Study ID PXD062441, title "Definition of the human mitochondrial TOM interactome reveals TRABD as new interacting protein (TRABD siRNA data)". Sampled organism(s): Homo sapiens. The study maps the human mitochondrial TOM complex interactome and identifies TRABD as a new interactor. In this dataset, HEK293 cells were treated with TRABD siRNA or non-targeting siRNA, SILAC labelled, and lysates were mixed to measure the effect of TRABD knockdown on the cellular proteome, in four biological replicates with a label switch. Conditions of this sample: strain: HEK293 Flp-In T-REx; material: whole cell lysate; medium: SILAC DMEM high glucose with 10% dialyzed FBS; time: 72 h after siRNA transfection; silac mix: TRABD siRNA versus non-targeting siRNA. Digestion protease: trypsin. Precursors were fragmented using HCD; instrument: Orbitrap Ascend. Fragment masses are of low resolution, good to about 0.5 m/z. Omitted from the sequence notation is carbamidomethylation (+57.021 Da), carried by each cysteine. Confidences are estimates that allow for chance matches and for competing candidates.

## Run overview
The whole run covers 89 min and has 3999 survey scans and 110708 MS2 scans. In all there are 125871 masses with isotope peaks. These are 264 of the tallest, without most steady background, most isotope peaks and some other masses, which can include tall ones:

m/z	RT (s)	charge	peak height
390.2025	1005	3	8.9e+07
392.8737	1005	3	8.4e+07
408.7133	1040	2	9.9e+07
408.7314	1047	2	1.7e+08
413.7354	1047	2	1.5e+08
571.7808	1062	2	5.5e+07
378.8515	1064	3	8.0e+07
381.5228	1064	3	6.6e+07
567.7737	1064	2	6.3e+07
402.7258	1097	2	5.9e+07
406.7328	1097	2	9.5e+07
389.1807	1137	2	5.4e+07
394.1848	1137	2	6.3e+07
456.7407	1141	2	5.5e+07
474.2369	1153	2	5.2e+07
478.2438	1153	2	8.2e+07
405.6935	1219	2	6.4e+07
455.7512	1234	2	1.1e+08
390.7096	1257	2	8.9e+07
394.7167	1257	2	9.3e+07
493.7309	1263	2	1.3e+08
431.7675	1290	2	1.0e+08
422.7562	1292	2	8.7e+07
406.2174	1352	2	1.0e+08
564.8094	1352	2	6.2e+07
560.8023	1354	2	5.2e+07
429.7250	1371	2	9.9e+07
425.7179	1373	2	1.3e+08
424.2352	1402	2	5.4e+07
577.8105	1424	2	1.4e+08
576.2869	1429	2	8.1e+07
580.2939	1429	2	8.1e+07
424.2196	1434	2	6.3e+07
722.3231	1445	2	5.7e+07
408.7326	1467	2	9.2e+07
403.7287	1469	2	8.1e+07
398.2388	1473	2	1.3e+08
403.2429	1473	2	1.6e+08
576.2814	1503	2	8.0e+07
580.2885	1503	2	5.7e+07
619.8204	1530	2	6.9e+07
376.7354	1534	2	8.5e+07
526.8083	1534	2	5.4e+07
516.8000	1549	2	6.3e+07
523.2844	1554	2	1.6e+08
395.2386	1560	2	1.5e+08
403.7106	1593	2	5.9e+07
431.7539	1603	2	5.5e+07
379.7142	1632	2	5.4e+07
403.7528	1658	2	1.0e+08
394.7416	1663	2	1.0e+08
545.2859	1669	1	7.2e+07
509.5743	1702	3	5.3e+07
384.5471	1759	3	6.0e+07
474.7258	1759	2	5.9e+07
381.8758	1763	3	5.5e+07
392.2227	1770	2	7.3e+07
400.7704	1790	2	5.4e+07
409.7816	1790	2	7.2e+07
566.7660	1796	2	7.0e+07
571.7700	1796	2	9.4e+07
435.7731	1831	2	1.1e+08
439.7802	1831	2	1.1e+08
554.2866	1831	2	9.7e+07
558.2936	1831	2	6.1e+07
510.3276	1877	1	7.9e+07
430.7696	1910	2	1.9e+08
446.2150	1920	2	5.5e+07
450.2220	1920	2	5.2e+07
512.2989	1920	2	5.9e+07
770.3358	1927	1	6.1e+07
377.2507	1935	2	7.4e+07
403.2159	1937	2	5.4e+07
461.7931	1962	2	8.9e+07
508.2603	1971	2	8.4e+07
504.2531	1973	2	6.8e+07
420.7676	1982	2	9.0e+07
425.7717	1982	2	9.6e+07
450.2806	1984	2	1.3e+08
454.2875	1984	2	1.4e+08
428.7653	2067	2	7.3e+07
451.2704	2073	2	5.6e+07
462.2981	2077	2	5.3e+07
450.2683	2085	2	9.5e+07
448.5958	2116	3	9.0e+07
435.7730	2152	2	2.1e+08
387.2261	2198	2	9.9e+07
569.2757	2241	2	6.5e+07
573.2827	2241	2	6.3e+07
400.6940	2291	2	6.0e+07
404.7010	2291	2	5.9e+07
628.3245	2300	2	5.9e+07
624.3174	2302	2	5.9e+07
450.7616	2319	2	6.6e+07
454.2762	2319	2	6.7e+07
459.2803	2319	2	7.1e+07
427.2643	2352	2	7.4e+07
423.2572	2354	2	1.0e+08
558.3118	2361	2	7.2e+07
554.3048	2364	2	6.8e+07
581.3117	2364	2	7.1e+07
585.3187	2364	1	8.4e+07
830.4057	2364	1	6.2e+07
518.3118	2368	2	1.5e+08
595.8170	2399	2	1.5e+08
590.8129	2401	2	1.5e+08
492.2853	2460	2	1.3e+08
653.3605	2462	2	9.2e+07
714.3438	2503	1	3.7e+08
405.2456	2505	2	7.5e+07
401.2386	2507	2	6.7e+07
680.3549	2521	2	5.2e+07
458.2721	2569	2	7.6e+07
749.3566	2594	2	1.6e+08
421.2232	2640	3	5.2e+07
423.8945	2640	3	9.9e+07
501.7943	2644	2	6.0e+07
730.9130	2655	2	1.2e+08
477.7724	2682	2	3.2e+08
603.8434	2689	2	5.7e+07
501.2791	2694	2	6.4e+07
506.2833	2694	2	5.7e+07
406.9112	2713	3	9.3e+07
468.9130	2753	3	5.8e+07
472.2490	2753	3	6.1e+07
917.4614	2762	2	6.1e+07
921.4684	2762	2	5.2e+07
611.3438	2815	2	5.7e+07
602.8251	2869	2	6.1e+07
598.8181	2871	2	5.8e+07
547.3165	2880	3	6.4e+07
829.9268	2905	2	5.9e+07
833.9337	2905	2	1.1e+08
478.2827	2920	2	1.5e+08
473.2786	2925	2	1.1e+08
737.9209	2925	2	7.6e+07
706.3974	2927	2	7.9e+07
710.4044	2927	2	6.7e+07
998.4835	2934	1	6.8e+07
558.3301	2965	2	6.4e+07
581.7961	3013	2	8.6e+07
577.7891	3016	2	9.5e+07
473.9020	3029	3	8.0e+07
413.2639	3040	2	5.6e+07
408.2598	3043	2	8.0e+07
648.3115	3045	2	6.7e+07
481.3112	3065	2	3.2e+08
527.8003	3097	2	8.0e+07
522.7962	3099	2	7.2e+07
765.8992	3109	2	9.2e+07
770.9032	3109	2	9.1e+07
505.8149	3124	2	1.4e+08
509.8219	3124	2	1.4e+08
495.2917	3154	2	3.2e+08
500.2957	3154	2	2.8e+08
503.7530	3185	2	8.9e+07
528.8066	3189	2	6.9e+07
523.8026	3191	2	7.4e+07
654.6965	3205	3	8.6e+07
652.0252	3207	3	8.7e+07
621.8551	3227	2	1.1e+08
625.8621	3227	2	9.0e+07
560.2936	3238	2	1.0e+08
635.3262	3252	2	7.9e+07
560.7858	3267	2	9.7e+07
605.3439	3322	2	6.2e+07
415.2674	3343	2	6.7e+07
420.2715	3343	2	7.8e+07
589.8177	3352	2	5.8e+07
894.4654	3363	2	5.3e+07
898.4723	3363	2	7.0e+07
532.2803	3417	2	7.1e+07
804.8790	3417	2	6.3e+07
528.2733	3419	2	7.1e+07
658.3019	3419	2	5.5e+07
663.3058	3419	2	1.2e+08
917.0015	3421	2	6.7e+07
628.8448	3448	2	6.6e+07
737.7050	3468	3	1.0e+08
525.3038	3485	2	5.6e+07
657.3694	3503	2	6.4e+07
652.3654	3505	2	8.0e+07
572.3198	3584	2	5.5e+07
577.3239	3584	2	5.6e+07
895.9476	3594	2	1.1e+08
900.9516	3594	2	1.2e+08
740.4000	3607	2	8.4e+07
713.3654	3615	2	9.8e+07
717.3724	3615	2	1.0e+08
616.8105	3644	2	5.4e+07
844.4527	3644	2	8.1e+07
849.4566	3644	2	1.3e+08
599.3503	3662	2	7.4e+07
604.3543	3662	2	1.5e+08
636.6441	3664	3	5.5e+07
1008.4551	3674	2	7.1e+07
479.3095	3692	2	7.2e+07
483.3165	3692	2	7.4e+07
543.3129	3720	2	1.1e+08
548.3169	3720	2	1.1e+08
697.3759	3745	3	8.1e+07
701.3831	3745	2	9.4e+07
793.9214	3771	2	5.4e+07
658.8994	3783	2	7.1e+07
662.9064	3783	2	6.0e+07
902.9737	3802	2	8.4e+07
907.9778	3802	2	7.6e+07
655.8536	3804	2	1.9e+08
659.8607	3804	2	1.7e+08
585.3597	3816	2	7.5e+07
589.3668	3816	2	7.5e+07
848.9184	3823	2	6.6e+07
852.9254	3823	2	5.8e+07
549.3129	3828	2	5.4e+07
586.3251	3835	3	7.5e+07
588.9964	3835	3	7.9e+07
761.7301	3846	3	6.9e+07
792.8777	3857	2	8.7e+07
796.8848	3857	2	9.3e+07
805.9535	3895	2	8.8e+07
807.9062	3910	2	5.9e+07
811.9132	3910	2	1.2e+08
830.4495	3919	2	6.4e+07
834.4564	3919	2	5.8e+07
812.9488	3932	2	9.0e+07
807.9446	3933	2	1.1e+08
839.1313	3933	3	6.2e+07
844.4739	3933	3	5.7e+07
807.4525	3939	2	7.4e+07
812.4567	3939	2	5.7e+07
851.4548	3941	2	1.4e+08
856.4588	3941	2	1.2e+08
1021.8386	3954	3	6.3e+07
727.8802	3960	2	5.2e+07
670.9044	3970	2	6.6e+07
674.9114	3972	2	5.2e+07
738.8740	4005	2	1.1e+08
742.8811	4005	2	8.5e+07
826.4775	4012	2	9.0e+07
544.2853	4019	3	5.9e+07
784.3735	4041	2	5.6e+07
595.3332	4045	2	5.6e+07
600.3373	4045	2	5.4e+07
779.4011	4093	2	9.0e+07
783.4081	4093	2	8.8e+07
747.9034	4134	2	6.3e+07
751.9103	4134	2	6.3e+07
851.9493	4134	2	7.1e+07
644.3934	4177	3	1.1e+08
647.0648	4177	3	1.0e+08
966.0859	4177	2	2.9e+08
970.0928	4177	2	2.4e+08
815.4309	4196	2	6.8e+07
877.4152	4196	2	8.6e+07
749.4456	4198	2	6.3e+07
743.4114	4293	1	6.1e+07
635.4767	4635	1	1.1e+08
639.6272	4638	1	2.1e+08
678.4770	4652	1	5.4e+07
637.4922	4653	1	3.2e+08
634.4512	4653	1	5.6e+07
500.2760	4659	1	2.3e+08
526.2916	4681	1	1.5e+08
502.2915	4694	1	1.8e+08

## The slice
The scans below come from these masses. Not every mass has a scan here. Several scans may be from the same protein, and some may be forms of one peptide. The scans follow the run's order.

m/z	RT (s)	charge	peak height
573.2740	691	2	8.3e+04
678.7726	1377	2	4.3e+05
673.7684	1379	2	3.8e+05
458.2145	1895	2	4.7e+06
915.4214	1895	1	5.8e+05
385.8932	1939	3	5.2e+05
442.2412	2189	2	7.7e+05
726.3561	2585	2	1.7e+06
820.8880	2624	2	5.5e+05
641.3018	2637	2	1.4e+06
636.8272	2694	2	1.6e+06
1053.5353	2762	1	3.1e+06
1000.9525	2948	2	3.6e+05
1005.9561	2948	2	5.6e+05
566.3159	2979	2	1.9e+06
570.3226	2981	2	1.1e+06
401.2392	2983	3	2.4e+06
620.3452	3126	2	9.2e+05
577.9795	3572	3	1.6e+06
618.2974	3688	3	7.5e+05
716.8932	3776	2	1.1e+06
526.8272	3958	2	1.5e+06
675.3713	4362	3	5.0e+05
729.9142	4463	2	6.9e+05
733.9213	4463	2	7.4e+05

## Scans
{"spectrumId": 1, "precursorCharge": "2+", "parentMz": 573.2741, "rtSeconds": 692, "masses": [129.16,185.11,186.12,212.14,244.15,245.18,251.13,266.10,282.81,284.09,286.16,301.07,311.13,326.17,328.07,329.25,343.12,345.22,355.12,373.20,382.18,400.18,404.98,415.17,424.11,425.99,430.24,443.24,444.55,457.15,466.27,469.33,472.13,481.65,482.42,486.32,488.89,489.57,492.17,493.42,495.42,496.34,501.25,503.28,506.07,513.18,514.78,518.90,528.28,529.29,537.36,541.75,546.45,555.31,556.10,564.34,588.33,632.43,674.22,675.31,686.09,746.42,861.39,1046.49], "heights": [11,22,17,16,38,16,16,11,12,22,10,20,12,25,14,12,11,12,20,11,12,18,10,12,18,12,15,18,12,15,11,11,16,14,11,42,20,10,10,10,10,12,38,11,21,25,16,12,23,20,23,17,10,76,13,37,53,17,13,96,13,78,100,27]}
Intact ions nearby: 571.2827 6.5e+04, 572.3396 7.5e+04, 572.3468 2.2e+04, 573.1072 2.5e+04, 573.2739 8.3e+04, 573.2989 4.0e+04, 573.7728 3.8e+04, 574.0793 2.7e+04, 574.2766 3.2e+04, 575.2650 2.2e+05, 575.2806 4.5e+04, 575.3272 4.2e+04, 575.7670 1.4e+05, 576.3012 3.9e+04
Possible peptides:
  VGQDASSAGSTR(+10.01) (near certain, 99%)
Protein: Ephrin-B2 (EFNB2, P52799)
Labelled peaks: a2 = 129.16, y1 = 185.11, y2 = 286.16, y3 = 373.20, b4-H2O = 382.18, b4 = 400.18, y4 = 430.24, a5 = 443.24, y10-H2O^2 = 486.32, y10^2 = 495.42, y5 = 501.25, parent-H2O^2 = 564.34, y6 = 588.33, y7 = 675.31, y8 = 746.42, y9 = 861.39, y11 = 1046.49

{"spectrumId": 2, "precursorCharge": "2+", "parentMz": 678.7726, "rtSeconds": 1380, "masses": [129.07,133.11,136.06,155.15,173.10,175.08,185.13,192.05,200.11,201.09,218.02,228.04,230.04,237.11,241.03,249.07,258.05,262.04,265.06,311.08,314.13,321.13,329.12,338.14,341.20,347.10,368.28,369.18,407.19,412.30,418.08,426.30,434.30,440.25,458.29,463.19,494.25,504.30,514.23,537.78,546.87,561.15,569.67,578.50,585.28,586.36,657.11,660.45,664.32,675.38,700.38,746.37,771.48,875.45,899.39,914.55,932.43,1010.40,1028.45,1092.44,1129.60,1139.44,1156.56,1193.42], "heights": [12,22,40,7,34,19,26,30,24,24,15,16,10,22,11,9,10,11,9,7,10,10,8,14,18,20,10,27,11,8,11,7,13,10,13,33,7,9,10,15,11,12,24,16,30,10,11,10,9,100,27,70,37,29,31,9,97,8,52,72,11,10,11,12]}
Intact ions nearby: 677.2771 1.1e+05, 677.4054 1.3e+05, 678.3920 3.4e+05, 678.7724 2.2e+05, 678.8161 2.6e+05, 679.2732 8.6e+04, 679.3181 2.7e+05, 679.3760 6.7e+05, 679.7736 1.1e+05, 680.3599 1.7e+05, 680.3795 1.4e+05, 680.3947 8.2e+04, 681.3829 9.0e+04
Possible peptides:
  YTCGEAPDYDR(+10.01) (near certain, 99%)
Protein: Glutathione S-transferase Mu 3 (GSTM3, P21266)
Labelled peaks: y1 = 185.13, a2 = 237.11, b2 = 265.06, y5^2 = 338.14, b3-H2O = 407.19, y3 = 463.19, y9^2 = 546.87, b6-H2O = 664.32, y5 = 675.38, y6 = 746.37, y7 = 875.45, y8 = 932.43, y9 = 1092.44, y10 = 1193.42

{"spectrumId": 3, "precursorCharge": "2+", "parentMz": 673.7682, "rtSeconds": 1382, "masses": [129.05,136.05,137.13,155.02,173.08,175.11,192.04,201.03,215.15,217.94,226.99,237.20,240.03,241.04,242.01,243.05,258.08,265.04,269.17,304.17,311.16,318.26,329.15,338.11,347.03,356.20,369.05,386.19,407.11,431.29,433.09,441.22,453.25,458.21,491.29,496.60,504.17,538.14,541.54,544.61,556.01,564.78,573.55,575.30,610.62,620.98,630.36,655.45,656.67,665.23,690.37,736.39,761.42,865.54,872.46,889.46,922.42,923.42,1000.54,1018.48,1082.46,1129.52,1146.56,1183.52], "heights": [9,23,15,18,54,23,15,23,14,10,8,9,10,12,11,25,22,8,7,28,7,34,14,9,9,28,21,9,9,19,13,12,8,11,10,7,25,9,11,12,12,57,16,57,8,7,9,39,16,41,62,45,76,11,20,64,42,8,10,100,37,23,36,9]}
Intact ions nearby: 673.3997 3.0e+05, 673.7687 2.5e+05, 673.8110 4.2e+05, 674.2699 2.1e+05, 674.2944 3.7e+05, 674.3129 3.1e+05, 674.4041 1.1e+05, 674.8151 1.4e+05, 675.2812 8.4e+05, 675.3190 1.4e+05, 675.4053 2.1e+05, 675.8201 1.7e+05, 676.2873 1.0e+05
Against scan 2, the neutral mass is about 10.01 Da lighter. Recurring here: scan 2's b2. Moved by the same mass: scan 2's y1 to 175.11, y3 to 453.25, y6 to 736.39, y7 to 865.54, y8 to 922.42.
Possible peptides:
  YTCGEAPDYDR (near certain, 99%)
Protein: Glutathione S-transferase Mu 3 (GSTM3, P21266)
Labelled peaks: y1 = 175.11, a2 = 237.20, b2 = 265.04, b3-H2O = 407.11, y3 = 453.25, y6 = 736.39, b7-H2O = 761.42, y7 = 865.54, y8 = 922.42, y8 isotope = 923.42, y9 = 1082.46, y10 = 1183.52

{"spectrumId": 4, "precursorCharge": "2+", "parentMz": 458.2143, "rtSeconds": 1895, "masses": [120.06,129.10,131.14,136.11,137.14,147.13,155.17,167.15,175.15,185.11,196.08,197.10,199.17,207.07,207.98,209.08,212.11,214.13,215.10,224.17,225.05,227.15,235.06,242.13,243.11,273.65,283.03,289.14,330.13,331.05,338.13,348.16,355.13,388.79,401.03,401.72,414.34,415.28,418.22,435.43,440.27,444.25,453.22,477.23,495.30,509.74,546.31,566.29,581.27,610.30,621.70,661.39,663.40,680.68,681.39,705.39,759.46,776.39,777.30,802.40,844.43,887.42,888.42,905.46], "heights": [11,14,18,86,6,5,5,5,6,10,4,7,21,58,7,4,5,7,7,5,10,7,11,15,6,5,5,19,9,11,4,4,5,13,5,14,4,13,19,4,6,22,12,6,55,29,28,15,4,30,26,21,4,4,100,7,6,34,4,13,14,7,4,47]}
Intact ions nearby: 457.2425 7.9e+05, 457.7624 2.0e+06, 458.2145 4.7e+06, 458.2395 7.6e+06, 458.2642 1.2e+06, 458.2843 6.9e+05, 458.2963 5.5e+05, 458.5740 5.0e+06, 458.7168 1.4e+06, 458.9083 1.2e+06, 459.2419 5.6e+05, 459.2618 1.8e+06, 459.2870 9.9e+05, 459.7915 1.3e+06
Possible peptides:
  AYADFYR(+10.01) (near certain, 99%)
Protein: Cytochrome c oxidase subunit 6C (COX6C, P09669)
Labelled peaks: imm F = 120.06, imm Y = 136.11, y1-H2O = 167.15, y1 = 185.11, a2 = 207.07, b2 = 235.06, y2-H2O = 330.13, y2 = 348.16, y3-H2O = 477.23, y3 = 495.30, y4 = 610.30, y5-H2O = 663.40, y5 = 681.39, y6 = 844.43

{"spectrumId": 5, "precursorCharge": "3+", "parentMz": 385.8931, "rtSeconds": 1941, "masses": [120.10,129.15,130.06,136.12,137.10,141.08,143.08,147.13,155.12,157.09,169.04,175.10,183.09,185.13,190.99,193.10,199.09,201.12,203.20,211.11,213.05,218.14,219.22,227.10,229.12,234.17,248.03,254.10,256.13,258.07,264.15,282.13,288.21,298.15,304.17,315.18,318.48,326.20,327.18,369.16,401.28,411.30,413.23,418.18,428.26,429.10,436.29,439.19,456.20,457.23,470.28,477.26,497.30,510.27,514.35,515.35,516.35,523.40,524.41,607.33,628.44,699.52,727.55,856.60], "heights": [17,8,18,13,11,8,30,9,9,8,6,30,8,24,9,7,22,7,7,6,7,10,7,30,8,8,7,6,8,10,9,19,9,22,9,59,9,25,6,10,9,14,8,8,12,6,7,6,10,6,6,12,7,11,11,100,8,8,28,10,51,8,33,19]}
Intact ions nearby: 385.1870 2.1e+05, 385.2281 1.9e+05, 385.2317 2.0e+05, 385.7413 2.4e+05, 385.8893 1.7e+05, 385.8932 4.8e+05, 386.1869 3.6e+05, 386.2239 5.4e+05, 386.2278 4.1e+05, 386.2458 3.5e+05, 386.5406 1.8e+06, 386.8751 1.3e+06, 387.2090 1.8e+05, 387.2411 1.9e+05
Possible peptides:
  MAPEVLPK(+8.01)PR(+10.01) (near certain, 99%)
Protein: Cytochrome c oxidase subunit 6C (COX6C, P09669)
Labelled peaks: a2 = 175.10, y1 = 185.13, b2 = 203.20, y2-H2O = 264.15, y2 or b3-H2O = 282.13, y5^2 = 315.18, y3 = 418.18, y8^2 or b9-H2O^2 = 477.26, y4-H2O = 497.30, b5-H2O = 510.27, y4 = 515.35, y4 isotope = 516.35, y5 = 628.44, y6 = 727.55, y7 = 856.60

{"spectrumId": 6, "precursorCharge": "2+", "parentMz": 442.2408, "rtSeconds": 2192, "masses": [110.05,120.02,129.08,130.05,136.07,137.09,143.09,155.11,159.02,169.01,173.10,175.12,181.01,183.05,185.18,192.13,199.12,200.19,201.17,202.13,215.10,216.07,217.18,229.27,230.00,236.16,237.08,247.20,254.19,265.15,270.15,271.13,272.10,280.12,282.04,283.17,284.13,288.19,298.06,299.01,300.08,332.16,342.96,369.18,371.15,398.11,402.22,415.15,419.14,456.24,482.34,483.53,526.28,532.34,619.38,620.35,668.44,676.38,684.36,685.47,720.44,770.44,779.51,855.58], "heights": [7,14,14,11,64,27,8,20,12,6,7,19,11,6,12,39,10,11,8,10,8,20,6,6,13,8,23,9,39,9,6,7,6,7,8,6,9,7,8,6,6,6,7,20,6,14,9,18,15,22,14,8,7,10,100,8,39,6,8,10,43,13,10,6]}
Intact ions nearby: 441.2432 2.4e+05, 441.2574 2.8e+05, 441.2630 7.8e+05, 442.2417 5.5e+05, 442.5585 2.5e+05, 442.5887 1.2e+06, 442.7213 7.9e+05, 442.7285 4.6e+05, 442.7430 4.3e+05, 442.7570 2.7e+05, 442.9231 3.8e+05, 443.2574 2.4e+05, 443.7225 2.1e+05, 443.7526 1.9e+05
Possible peptides:
  SQWLDVK(+8.01) (near certain, 99%)
Protein: Glutathione S-transferase Mu 3 (GSTM3, P21266)
Labelled peaks: y1 = 155.11, imm W = 159.02, b2-NH3 = 199.12, b2 = 216.07, y2-H2O = 236.16, y2 = 254.19, y3 = 369.18, b3 = 402.22, y4 = 482.34, y5 = 668.44

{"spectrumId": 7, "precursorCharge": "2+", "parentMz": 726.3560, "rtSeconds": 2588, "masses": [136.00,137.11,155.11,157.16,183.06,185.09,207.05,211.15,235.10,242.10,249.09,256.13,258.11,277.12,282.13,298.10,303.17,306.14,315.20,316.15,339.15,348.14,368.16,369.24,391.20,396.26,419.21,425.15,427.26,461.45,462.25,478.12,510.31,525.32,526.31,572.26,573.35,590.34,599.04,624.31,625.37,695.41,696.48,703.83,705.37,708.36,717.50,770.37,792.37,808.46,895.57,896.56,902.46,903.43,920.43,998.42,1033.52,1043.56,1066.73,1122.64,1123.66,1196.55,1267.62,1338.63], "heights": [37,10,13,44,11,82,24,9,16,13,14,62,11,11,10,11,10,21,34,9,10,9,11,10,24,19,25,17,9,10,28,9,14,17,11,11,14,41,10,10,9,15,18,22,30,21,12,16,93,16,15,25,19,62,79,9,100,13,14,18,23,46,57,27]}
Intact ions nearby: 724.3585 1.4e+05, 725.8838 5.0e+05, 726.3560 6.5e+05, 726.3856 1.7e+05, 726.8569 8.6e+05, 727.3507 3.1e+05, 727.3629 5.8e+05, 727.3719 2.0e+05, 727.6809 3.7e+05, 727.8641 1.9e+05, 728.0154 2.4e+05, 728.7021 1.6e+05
Possible peptides:
  IAAYLQSDQFCK(+8.01) (near certain, 99%)
Protein: Glutathione S-transferase Mu 3 (GSTM3, P21266)
Labelled peaks: imm Y = 136.00, y1 = 155.11, a2 = 157.16, b2 = 185.09, b3 = 256.13, y2 = 315.20, a4 = 391.20, b4 = 419.21, y3 = 462.25, y4-H2O = 572.26, y4-NH3 = 573.35, y4 = 590.34, y9^2 = 599.04, y5 = 705.37, parent-H2O^2 = 717.50, y6 = 792.37, y7-H2O = 902.46, y7-NH3 = 903.43, y7 = 920.43, y8 = 1033.52, y9 = 1196.55, y10 = 1267.62, y11 = 1338.63

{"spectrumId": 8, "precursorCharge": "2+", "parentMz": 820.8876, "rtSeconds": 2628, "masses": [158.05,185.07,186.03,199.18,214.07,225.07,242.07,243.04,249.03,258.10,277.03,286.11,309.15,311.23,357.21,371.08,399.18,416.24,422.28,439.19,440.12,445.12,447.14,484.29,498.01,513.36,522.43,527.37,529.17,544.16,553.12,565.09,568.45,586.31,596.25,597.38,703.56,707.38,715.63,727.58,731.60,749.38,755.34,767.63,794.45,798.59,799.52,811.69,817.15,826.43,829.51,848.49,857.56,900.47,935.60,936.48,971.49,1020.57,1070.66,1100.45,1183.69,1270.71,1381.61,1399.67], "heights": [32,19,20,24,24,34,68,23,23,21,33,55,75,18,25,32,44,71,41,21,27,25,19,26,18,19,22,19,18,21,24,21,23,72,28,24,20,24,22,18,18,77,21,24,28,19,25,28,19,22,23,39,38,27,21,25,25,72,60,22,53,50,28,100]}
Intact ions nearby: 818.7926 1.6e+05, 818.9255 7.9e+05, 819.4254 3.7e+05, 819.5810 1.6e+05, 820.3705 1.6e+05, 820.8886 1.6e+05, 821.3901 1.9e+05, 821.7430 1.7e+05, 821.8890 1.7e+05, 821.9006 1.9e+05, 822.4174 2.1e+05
Possible peptides:
  IQESYGDVYGICTK(+8.01) (near certain, 99%)
Protein: Plasma membrane calcium-transporting ATPase 1 (ATP2B1, P20020)
Labelled peaks: a2 = 214.07, b2-NH3 = 225.07, b2 = 242.07, b3 = 371.08, y3-NH3 = 399.18, y3 = 416.24, y5 = 586.31, y6 = 749.38, y7 = 848.49, y9 = 1020.57, y10 = 1183.69, y11 = 1270.71, y12-H2O = 1381.61, y12 = 1399.67

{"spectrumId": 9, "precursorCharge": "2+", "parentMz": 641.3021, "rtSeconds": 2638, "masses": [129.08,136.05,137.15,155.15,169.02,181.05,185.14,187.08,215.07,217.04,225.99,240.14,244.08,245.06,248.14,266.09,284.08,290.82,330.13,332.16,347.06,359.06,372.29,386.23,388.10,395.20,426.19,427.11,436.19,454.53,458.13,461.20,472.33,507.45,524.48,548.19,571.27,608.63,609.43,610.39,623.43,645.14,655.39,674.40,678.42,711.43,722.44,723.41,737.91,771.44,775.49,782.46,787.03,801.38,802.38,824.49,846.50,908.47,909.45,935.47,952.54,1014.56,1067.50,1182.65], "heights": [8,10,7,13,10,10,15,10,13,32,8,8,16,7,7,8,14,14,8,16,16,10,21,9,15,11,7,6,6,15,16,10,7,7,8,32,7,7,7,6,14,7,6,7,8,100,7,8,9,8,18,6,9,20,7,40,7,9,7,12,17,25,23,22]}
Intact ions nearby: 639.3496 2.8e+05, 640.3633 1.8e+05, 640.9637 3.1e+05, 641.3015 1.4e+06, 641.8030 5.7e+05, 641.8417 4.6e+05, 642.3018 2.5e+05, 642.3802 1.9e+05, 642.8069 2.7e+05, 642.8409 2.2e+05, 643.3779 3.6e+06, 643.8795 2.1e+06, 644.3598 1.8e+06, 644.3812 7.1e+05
Possible peptides:
  VDDQIYSEFR(+10.01) (near certain, 99%)
Protein: Protein PBDC1 (PBDC1, Q9BVG4)
Labelled peaks: imm Y = 136.05, y1 = 185.14, a2 = 187.08, b2 = 215.07, b3 = 330.13, y2 = 332.16, b4 = 458.13, y3 = 461.20, y4 = 548.19, b5 = 571.27, y5 = 711.43, y6 = 824.49, y7-NH3 = 935.47, y7 = 952.54, y8 = 1067.50, y9 = 1182.65

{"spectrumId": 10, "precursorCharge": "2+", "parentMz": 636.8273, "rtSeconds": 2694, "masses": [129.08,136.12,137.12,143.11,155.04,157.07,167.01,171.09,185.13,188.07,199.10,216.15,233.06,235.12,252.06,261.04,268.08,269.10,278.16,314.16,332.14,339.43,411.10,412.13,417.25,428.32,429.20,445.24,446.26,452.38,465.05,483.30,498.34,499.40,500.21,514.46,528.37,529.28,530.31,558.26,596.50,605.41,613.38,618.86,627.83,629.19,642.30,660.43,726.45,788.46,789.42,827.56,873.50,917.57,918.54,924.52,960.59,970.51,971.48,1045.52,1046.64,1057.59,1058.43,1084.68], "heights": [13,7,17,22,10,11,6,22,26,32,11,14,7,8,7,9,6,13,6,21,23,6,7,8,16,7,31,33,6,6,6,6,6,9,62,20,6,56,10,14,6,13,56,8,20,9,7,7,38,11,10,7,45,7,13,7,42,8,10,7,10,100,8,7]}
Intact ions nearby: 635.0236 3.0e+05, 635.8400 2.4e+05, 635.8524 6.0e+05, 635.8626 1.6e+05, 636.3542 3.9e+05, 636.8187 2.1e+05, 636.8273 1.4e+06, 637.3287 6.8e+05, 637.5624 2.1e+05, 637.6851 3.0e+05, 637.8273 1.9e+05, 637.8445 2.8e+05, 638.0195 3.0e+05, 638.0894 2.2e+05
Possible peptides:
  NTPSFLIACNK(+8.01) (near certain, 99%)
Protein: Signal recognition particle receptor subunit beta (SRPRB, Q9Y5M8)
Labelled peaks: y1-H2O = 137.12, y1 = 155.04, a2 = 188.07, b2-NH3 = 199.10, b2 = 216.15, y2 = 269.10, y3-NH3 = 412.13, y3 = 429.20, y4-NH3 = 483.30, y4 = 500.21, y9^2 or b5-H2O = 529.28, y5 = 613.38, parent-H2O^2 = 627.83, b6-H2O = 642.30, b6 = 660.43, y6 = 726.45, b8-NH3 = 827.56, y7 = 873.50, y8 = 960.59, y9 = 1057.59, y9 isotope = 1058.43

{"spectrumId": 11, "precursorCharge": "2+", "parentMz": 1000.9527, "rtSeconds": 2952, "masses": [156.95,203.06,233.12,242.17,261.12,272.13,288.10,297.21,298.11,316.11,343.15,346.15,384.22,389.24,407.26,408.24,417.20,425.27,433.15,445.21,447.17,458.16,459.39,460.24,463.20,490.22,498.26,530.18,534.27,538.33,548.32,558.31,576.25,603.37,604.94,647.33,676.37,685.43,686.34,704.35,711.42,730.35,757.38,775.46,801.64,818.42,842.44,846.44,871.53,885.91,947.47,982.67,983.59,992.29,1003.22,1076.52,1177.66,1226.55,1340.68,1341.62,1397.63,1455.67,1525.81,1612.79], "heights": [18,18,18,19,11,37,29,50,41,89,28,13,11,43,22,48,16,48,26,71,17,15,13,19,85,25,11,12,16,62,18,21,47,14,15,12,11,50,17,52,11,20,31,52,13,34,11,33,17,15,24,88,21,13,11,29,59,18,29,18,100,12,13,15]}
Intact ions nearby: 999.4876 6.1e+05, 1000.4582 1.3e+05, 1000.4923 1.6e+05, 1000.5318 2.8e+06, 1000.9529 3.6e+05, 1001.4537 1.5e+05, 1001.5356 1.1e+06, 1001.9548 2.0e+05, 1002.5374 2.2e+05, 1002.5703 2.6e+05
Possible peptides:
  LDCSQGYTEENTIFAPR (near certain, 99%)
Protein: Protein PBDC1 (PBDC1, Q9BVG4)
Labelled peaks: y2 = 272.13, y3 = 343.15, b3 = 389.24, b4-H2O = 458.16, y4 = 490.22, a5 = 576.25, y5 = 603.37, y6 = 704.35, y7 = 818.42, y8 = 947.47, y9 = 1076.52, y10 = 1177.66, y11 = 1340.68, y11 isotope = 1341.62, y12 = 1397.63, y13 = 1525.81, y14 = 1612.79

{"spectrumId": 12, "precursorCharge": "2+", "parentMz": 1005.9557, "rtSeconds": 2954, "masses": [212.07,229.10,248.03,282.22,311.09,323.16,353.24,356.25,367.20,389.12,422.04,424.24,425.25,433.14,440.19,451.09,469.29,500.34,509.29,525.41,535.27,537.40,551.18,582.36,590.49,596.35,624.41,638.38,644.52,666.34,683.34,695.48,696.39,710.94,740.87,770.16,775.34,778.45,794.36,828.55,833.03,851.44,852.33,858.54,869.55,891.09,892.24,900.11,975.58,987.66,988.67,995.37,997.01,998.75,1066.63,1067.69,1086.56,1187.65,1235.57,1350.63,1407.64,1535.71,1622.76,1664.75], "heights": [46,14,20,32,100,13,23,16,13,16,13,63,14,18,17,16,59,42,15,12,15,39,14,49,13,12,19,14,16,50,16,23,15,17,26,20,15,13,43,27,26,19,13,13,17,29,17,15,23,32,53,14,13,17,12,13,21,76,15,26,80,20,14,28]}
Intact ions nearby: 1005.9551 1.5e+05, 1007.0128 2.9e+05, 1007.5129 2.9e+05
Compared with scan 11, this peptide measures about 10.01 Da heavier. Recurring here: that scan's b3. Shifted by that mass: that scan's y2 to 282.22, y3 to 353.24, y4 to 500.34, y7 to 828.55, y9 to 1086.56.
Possible peptides:
  LDCSQGYTEENTIFAPR(+10.01) (near certain, 99%)
Protein: Protein PBDC1 (PBDC1, Q9BVG4)
Labelled peaks: b2 = 229.10, y2 = 282.22, y3 = 353.24, b3 = 389.12, y4 = 500.34, y5-NH3 = 596.35, y12-H2O^2 = 695.48, y7 = 828.55, parent-H2O^2 = 997.01, y9 = 1086.56, y10 = 1187.65, y11 = 1350.63, y12 = 1407.64, y13 = 1535.71, y14 = 1622.76

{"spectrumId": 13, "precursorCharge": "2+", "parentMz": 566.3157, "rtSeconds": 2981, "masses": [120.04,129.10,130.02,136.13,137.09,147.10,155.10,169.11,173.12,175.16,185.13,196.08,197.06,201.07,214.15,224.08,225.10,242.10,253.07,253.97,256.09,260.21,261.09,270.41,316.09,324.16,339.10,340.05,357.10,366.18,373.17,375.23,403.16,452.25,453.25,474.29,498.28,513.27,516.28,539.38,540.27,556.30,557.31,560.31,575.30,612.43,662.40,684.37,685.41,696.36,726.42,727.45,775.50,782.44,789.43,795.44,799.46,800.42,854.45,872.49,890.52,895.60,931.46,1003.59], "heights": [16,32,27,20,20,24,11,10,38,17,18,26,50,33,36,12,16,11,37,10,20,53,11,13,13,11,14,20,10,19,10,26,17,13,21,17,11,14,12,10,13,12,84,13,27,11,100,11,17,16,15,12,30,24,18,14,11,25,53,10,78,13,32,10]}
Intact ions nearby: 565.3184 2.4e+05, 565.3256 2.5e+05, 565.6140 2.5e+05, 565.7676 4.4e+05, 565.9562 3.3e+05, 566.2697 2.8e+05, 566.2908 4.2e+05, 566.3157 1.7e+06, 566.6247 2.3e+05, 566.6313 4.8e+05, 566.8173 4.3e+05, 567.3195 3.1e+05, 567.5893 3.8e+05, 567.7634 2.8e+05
Possible peptides:
  QIDLSTVDLK (near certain, 99%)
Protein: Mesencephalic astrocyte-derived neurotrophic factor (MANF, P55145)
Labelled peaks: y1-H2O = 129.10, y1 = 147.10, a2 = 214.15, b2-H2O = 224.08, b2-NH3 = 225.10, b2 = 242.10, y2 = 260.21, b3-H2O = 339.10, b3 = 357.10, y3 = 375.23, b4-H2O = 452.25, b4-NH3 = 453.25, y4 = 474.29, b5-H2O = 539.38, b5-NH3 = 540.27, y5 = 575.30, y6 = 662.40, y7 = 775.50, b8-H2O = 854.45, b8 = 872.49, y8 = 890.52, y9 = 1003.59

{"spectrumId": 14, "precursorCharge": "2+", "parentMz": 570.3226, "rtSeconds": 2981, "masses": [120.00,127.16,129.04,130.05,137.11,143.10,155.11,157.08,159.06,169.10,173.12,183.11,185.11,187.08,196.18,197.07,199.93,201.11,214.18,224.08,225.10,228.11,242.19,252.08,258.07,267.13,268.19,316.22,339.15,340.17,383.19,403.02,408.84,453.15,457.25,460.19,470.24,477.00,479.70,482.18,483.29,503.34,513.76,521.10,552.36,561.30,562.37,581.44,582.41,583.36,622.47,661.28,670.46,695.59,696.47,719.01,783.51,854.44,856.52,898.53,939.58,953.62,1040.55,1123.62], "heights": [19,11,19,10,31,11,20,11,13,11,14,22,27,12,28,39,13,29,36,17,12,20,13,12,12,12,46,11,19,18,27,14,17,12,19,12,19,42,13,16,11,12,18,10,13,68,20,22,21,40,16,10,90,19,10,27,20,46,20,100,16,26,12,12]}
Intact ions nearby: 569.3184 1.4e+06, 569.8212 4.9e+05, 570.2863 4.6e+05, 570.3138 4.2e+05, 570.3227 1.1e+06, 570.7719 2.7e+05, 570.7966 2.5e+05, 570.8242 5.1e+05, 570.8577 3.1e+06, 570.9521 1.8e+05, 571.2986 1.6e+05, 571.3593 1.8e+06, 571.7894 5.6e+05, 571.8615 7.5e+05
Compared with scan 13, the neutral mass is about 8.01 Da heavier. The peaks in common include scan 13's b2. Moved by the same mass: scan 13's y1 to 155.11, y2 to 268.19, y3 to 383.19, y4 to 482.18, y5 to 583.36.
Possible peptides:
  QIDLSTVDLK(+8.01) (near certain, 99%)
Protein: Mesencephalic astrocyte-derived neurotrophic factor (MANF, P55145)
Labelled peaks: y1-H2O = 137.11, y1 = 155.11, a2 = 214.18, b2-H2O = 224.08, b2 = 242.19, y2 = 268.19, b3-H2O = 339.15, y3 = 383.19, b4-NH3 = 453.15, b4 = 470.24, y4 = 482.18, parent-H2O^2 = 561.30, y5 = 583.36, y6 = 670.46, y7 = 783.51, b8-H2O = 854.44, y8 = 898.53

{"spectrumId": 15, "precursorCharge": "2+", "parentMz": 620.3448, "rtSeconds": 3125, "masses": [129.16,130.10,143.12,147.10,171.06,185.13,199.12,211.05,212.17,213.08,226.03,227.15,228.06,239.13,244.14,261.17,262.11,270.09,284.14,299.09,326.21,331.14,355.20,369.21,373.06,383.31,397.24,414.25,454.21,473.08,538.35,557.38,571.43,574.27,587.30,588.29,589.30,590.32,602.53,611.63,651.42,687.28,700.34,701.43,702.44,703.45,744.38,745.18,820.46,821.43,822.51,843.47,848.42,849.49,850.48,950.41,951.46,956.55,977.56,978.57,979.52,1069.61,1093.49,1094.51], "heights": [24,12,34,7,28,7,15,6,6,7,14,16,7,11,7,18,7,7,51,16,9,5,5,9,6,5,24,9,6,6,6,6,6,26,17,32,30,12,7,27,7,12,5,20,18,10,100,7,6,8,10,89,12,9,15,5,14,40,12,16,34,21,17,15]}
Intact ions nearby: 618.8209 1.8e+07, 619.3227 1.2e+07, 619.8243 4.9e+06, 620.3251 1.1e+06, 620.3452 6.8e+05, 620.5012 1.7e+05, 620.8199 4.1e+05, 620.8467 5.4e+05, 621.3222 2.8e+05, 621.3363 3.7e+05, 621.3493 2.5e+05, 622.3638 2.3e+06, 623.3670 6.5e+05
Possible peptides:
  AVLLVGLCDSGK(+8.01) (near certain, 99%)
Protein: Signal recognition particle receptor subunit beta (SRPRB, Q9Y5M8)
Labelled peaks: a2 = 143.12, b2 = 171.06, y2 = 212.17, b3 = 284.14, y3 = 299.09, b4 or y4-NH3 = 397.24, y4 = 414.25, y5-NH3 = 557.38, y5 = 574.27, parent-H2O^2 = 611.63, y6 = 687.28, y7 = 744.38, y8 = 843.47, y9 = 956.55, y10 = 1069.61

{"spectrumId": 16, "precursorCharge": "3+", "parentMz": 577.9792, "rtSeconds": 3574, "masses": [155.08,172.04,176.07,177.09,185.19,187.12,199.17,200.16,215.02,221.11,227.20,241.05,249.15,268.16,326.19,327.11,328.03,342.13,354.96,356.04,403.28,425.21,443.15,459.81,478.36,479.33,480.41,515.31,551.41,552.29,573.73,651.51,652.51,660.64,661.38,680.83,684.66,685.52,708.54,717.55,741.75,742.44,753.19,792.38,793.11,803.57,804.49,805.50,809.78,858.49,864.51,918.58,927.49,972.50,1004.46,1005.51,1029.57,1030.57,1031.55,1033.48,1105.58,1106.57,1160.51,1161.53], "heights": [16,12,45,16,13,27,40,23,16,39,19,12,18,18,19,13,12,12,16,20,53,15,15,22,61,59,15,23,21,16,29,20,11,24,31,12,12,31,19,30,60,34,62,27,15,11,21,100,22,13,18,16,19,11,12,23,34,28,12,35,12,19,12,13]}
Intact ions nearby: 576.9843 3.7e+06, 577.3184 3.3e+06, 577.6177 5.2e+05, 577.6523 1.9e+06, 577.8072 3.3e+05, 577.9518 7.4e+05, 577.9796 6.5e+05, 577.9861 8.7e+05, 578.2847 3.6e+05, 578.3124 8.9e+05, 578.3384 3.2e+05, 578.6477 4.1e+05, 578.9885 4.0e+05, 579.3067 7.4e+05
Possible peptides:
  GNSLTLIDLPGHESLR(+10.01) (near certain, 99%)
Protein: Signal recognition particle receptor subunit beta (SRPRB, Q9Y5M8)
Labelled peaks: b2-NH3 = 155.08, b2 = 172.04, y1 = 185.19, b3-H2O = 241.05, y5^2 = 326.19, y7^2 = 403.28, y8^2 = 459.81, y10^2 = 573.73, y5 = 651.51, y12^2 = 680.83, y6 = 708.54, y7 = 805.50, y8 = 918.58, b9 = 927.49, y9 = 1033.48

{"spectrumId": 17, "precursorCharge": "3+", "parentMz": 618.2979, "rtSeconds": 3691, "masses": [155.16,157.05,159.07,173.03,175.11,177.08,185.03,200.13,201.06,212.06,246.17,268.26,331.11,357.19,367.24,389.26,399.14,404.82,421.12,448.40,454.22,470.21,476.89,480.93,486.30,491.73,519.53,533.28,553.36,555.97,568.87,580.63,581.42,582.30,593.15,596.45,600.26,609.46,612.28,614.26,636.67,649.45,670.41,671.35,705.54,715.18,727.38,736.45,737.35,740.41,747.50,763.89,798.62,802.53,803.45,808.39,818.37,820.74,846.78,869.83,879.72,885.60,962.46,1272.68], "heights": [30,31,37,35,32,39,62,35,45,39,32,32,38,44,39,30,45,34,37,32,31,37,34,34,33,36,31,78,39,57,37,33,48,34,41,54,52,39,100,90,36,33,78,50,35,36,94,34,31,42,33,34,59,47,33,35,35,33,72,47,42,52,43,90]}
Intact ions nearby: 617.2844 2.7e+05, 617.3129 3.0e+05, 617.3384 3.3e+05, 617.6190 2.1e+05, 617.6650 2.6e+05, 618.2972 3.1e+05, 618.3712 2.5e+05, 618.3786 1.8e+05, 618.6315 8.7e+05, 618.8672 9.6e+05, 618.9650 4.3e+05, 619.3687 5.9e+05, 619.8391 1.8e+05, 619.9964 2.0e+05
Possible peptides:
  CGILHPGEDFLCLEGK(+8.01) (very likely, 85%)
  CGIIHPGEDFLCLEGK(+8.01) (long shot, 15%)
Protein: Plasma membrane calcium-transporting ATPase 1 (ATP2B1, P20020) (or a close relative)
Labelled peaks for the first candidate: y1 = 155.16, y2 = 212.06, b3 = 331.11, y4 = 454.22, b5 = 581.42, y5 = 614.26, y12^2 = 705.54, y6 = 727.38, y14^2 = 818.37, y11 = 1272.68

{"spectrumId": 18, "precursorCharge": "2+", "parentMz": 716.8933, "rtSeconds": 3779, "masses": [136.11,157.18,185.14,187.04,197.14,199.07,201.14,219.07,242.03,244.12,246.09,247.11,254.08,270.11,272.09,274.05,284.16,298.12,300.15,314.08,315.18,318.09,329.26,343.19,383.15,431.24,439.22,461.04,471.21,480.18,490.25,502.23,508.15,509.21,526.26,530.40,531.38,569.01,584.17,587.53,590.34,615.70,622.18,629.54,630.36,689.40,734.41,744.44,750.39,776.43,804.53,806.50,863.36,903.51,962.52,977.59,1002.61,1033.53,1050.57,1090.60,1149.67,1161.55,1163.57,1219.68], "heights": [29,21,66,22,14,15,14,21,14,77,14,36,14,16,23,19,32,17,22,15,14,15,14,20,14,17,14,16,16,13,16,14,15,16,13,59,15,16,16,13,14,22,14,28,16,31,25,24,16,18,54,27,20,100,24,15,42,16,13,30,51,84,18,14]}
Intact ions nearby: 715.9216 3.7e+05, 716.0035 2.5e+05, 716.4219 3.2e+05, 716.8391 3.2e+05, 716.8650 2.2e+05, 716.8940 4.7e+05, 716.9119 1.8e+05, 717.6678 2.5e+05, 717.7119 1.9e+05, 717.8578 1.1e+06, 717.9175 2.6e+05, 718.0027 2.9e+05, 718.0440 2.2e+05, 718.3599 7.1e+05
Possible peptides:
  AIVFVVDSAAFQR(+10.01) (near certain, 99%)
Protein: Signal recognition particle receptor subunit beta (SRPRB, Q9Y5M8)
Labelled peaks: a2 = 157.18, y1 or b2 = 185.14, b3 = 284.16, b4 = 431.24, b5 = 530.40, y4 = 531.38, b6 = 629.54, y6 = 689.40, b7 = 744.44, y7 = 804.53, y8 = 903.51, y9 = 1002.61, y10 = 1149.67

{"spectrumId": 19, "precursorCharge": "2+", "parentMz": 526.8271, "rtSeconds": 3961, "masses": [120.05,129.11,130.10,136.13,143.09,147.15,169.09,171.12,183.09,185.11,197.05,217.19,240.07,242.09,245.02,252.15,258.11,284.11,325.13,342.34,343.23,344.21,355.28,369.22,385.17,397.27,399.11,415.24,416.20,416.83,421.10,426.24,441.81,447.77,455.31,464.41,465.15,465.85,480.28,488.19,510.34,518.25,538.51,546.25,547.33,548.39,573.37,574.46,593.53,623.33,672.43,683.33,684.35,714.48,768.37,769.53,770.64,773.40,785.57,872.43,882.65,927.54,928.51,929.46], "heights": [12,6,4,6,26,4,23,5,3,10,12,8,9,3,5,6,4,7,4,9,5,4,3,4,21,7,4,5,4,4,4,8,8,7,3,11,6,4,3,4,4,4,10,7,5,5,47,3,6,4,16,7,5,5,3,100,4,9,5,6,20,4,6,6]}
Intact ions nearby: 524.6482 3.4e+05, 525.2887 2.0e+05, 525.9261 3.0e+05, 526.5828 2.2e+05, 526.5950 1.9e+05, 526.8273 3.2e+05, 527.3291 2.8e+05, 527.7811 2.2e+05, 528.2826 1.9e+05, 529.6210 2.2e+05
Possible peptides:
  GLIPVFALGR(+10.01) (near certain, 99%)
Protein: Cleavage and polyadenylation specificity factor subunit 3 (CPSF3, Q9UKF6)
Labelled peaks: imm F = 120.05, a2 = 143.09, b2 = 171.12, y1 = 185.11, y2 = 242.09, y3 = 355.28, y7^2 = 385.17, y4 = 426.24, y8^2 = 441.81, b5 = 480.28, y5 = 573.37, y5 isotope = 574.46, y6 = 672.43, y7 = 769.53, y7 isotope = 770.64, y8 = 882.65

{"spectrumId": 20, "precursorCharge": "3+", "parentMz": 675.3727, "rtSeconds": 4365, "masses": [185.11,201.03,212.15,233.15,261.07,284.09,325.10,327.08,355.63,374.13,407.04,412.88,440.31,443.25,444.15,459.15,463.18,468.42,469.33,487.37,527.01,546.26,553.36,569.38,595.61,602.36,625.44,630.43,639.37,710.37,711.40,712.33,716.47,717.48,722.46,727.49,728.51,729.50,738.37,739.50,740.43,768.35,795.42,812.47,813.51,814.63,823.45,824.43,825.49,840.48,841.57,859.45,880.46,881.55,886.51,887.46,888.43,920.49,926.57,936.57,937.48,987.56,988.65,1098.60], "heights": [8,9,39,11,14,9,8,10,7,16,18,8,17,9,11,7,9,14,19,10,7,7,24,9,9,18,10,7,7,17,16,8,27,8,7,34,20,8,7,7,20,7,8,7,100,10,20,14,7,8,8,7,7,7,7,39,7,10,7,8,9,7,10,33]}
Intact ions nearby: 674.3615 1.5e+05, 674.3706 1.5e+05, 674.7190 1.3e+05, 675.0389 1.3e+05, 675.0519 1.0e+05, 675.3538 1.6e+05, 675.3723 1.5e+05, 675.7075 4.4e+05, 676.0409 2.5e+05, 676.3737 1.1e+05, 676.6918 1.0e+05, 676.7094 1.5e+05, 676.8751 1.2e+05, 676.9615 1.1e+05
Possible peptides:
  FK(+8.01)LDLDFPNLPYLLDGK(+8.01) (near certain, 99%)
Protein: Glutathione S-transferase Mu 3 (GSTM3, P21266)
Labelled peaks: y2 = 212.15, b2 = 284.09, y3 = 327.08, y4 = 440.31, y5 = 553.36, y10^2 = 569.38, b5 = 625.44, y6 = 716.47, y6 isotope = 717.48, b6-H2O = 722.46, b12-H2O^2 = 727.49, b6 = 740.43, y7-H2O = 795.42, y7 = 813.51, b14-H2O^2 = 840.48, b7 = 887.46, b7 isotope = 888.43, y8 = 926.57, b9 = 1098.60

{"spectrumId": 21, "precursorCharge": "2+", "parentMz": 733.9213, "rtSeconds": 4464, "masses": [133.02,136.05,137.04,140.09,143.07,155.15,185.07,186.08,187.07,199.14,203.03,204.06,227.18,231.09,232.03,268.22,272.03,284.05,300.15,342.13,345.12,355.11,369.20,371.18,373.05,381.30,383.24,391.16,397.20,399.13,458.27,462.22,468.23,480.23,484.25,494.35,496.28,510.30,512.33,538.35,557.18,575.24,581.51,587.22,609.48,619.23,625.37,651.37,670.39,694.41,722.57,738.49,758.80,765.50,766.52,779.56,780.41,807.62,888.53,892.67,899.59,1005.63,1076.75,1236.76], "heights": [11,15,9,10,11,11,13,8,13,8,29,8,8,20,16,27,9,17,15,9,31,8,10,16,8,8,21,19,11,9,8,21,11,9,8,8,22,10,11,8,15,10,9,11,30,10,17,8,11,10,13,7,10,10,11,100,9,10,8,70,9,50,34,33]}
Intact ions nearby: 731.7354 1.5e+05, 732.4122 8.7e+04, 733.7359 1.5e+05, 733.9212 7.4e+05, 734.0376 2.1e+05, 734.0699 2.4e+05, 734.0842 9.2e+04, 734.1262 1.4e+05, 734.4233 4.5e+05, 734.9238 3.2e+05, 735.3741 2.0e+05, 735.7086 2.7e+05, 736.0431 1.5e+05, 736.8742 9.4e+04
Possible peptides:
  TECALLGLLLDLK(+8.01) (near certain, 99%)
Protein: Plasma membrane calcium-transporting ATPase 1 (ATP2B1, P20020)
Labelled peaks: y1 = 155.15, a2 = 203.03, b2 = 231.09, y2 = 268.22, b3-H2O = 373.05, y7-H2O^2 = 381.30, y3 = 383.24, b3 = 391.16, b4 = 462.22, y4 = 496.28, b5-H2O = 557.18, b5 = 575.24, y5 = 609.48, b6-H2O = 670.39, y6 = 722.57, y7 = 779.56, y7 isotope = 780.41, y8 = 892.67, y9 = 1005.63, y10 = 1076.75, y11 = 1236.76

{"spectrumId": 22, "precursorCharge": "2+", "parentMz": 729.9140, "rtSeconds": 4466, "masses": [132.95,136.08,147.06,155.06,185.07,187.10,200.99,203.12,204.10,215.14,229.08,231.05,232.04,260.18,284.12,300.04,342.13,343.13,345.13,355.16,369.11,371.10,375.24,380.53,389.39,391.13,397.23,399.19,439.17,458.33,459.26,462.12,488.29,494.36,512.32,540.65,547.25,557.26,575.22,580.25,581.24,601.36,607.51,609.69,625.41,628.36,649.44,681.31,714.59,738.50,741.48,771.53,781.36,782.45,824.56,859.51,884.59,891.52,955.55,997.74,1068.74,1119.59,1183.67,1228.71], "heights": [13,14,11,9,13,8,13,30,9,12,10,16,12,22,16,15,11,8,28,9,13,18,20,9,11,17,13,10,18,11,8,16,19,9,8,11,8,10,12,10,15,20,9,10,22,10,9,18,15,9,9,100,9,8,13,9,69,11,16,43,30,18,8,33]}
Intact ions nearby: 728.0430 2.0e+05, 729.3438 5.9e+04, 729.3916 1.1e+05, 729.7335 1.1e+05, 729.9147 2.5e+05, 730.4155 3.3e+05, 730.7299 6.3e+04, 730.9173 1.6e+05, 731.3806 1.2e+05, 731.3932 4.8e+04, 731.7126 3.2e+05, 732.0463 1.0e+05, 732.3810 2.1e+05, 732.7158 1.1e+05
Against scan 21, the neutral mass is about 8.01 Da lighter. Recurring here: scan 21's b2, b3, b4 and b5. Shifted by that mass: scan 21's y1 to 147.06, y2 to 260.18, y3 to 375.24, y4 to 488.29, y5 to 601.36.
Possible peptides:
  TECALLGLLLDLK (near certain, 99%)
Protein: Plasma membrane calcium-transporting ATPase 1 (ATP2B1, P20020)
Labelled peaks: y1 = 147.06, a2 = 203.12, b2 = 231.05, y2 = 260.18, y3 = 375.24, b3 = 391.13, b4 = 462.12, y4 = 488.29, a5 = 547.25, b5-H2O = 557.26, b5 = 575.22, y5 = 601.36, y6 = 714.59, y7 = 771.53, y8 = 884.59, y9 = 997.74, y10 = 1068.74, y11 = 1228.71

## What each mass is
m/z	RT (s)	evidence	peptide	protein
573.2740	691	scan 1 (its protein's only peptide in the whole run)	VGQDASSAGSTR(+10.01)	EFNB2 (rests on one peptide)
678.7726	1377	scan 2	YTCGEAPDYDR(+10.01)	GSTM3
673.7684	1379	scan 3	YTCGEAPDYDR	GSTM3
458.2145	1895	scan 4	AYADFYR(+10.01)	COX6C
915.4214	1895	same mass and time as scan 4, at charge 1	AYADFYR(+10.01)	COX6C
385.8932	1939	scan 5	MAPEVLPK(+8.01)PR(+10.01)	COX6C
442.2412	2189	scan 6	SQWLDVK(+8.01)	GSTM3
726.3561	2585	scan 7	IAAYLQSDQFCK(+8.01)	GSTM3
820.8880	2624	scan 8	IQESYGDVYGICTK(+8.01)	ATP2B1
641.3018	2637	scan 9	VDDQIYSEFR(+10.01)	PBDC1
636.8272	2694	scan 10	NTPSFLIACNK(+8.01)	SRPRB
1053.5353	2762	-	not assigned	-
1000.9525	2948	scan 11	LDCSQGYTEENTIFAPR	PBDC1
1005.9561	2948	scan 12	LDCSQGYTEENTIFAPR(+10.01)	PBDC1
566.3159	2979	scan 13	QIDLSTVDLK	MANF
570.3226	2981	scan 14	QIDLSTVDLK(+8.01)	MANF
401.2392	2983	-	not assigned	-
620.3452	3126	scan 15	AVLLVGLCDSGK(+8.01)	SRPRB
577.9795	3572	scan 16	GNSLTLIDLPGHESLR(+10.01)	SRPRB
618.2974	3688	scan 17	CGILHPGEDFLCLEGK(+8.01)	ATP2B1 (or a close relative)
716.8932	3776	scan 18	AIVFVVDSAAFQR(+10.01)	SRPRB
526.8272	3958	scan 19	GLIPVFALGR(+10.01)	CPSF3
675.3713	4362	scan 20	FK(+8.01)LDLDFPNLPYLLDGK(+8.01)	GSTM3
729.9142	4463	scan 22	TECALLGLLLDLK	ATP2B1
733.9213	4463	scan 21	TECALLGLLLDLK(+8.01)	ATP2B1

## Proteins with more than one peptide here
- Scans 2, 3, 6, 7 and 20: 4 peptides of Glutathione S-transferase Mu 3 (GSTM3, P21266). These scans cover residues 37-71 and 198-209 of its 225 residues.
- Scans 4 and 5: 2 peptides of Cytochrome c oxidase subunit 6C (COX6C, P09669). These scans cover residues 1-10 and 48-54 of its 75 residues.
- Scans 8, 17, 21 and 22: 3 peptides of Plasma membrane calcium-transporting ATPase 1 (ATP2B1, P20020). These scans cover residues 49-62, 545-557 and 722-737 of its 1220 residues. 1 of the peptides could also come from a close relative.
- Scans 9, 11 and 12: 2 peptides of Protein PBDC1 (PBDC1, Q9BVG4). These scans cover residues 67-76 and 123-139 of its 233 residues.
- Scans 10, 15, 16 and 18: 4 peptides of Signal recognition particle receptor subunit beta (SRPRB, Q9Y5M8). These scans cover residues 66-77, 110-125, 138-150 and 171-181 of its 271 residues.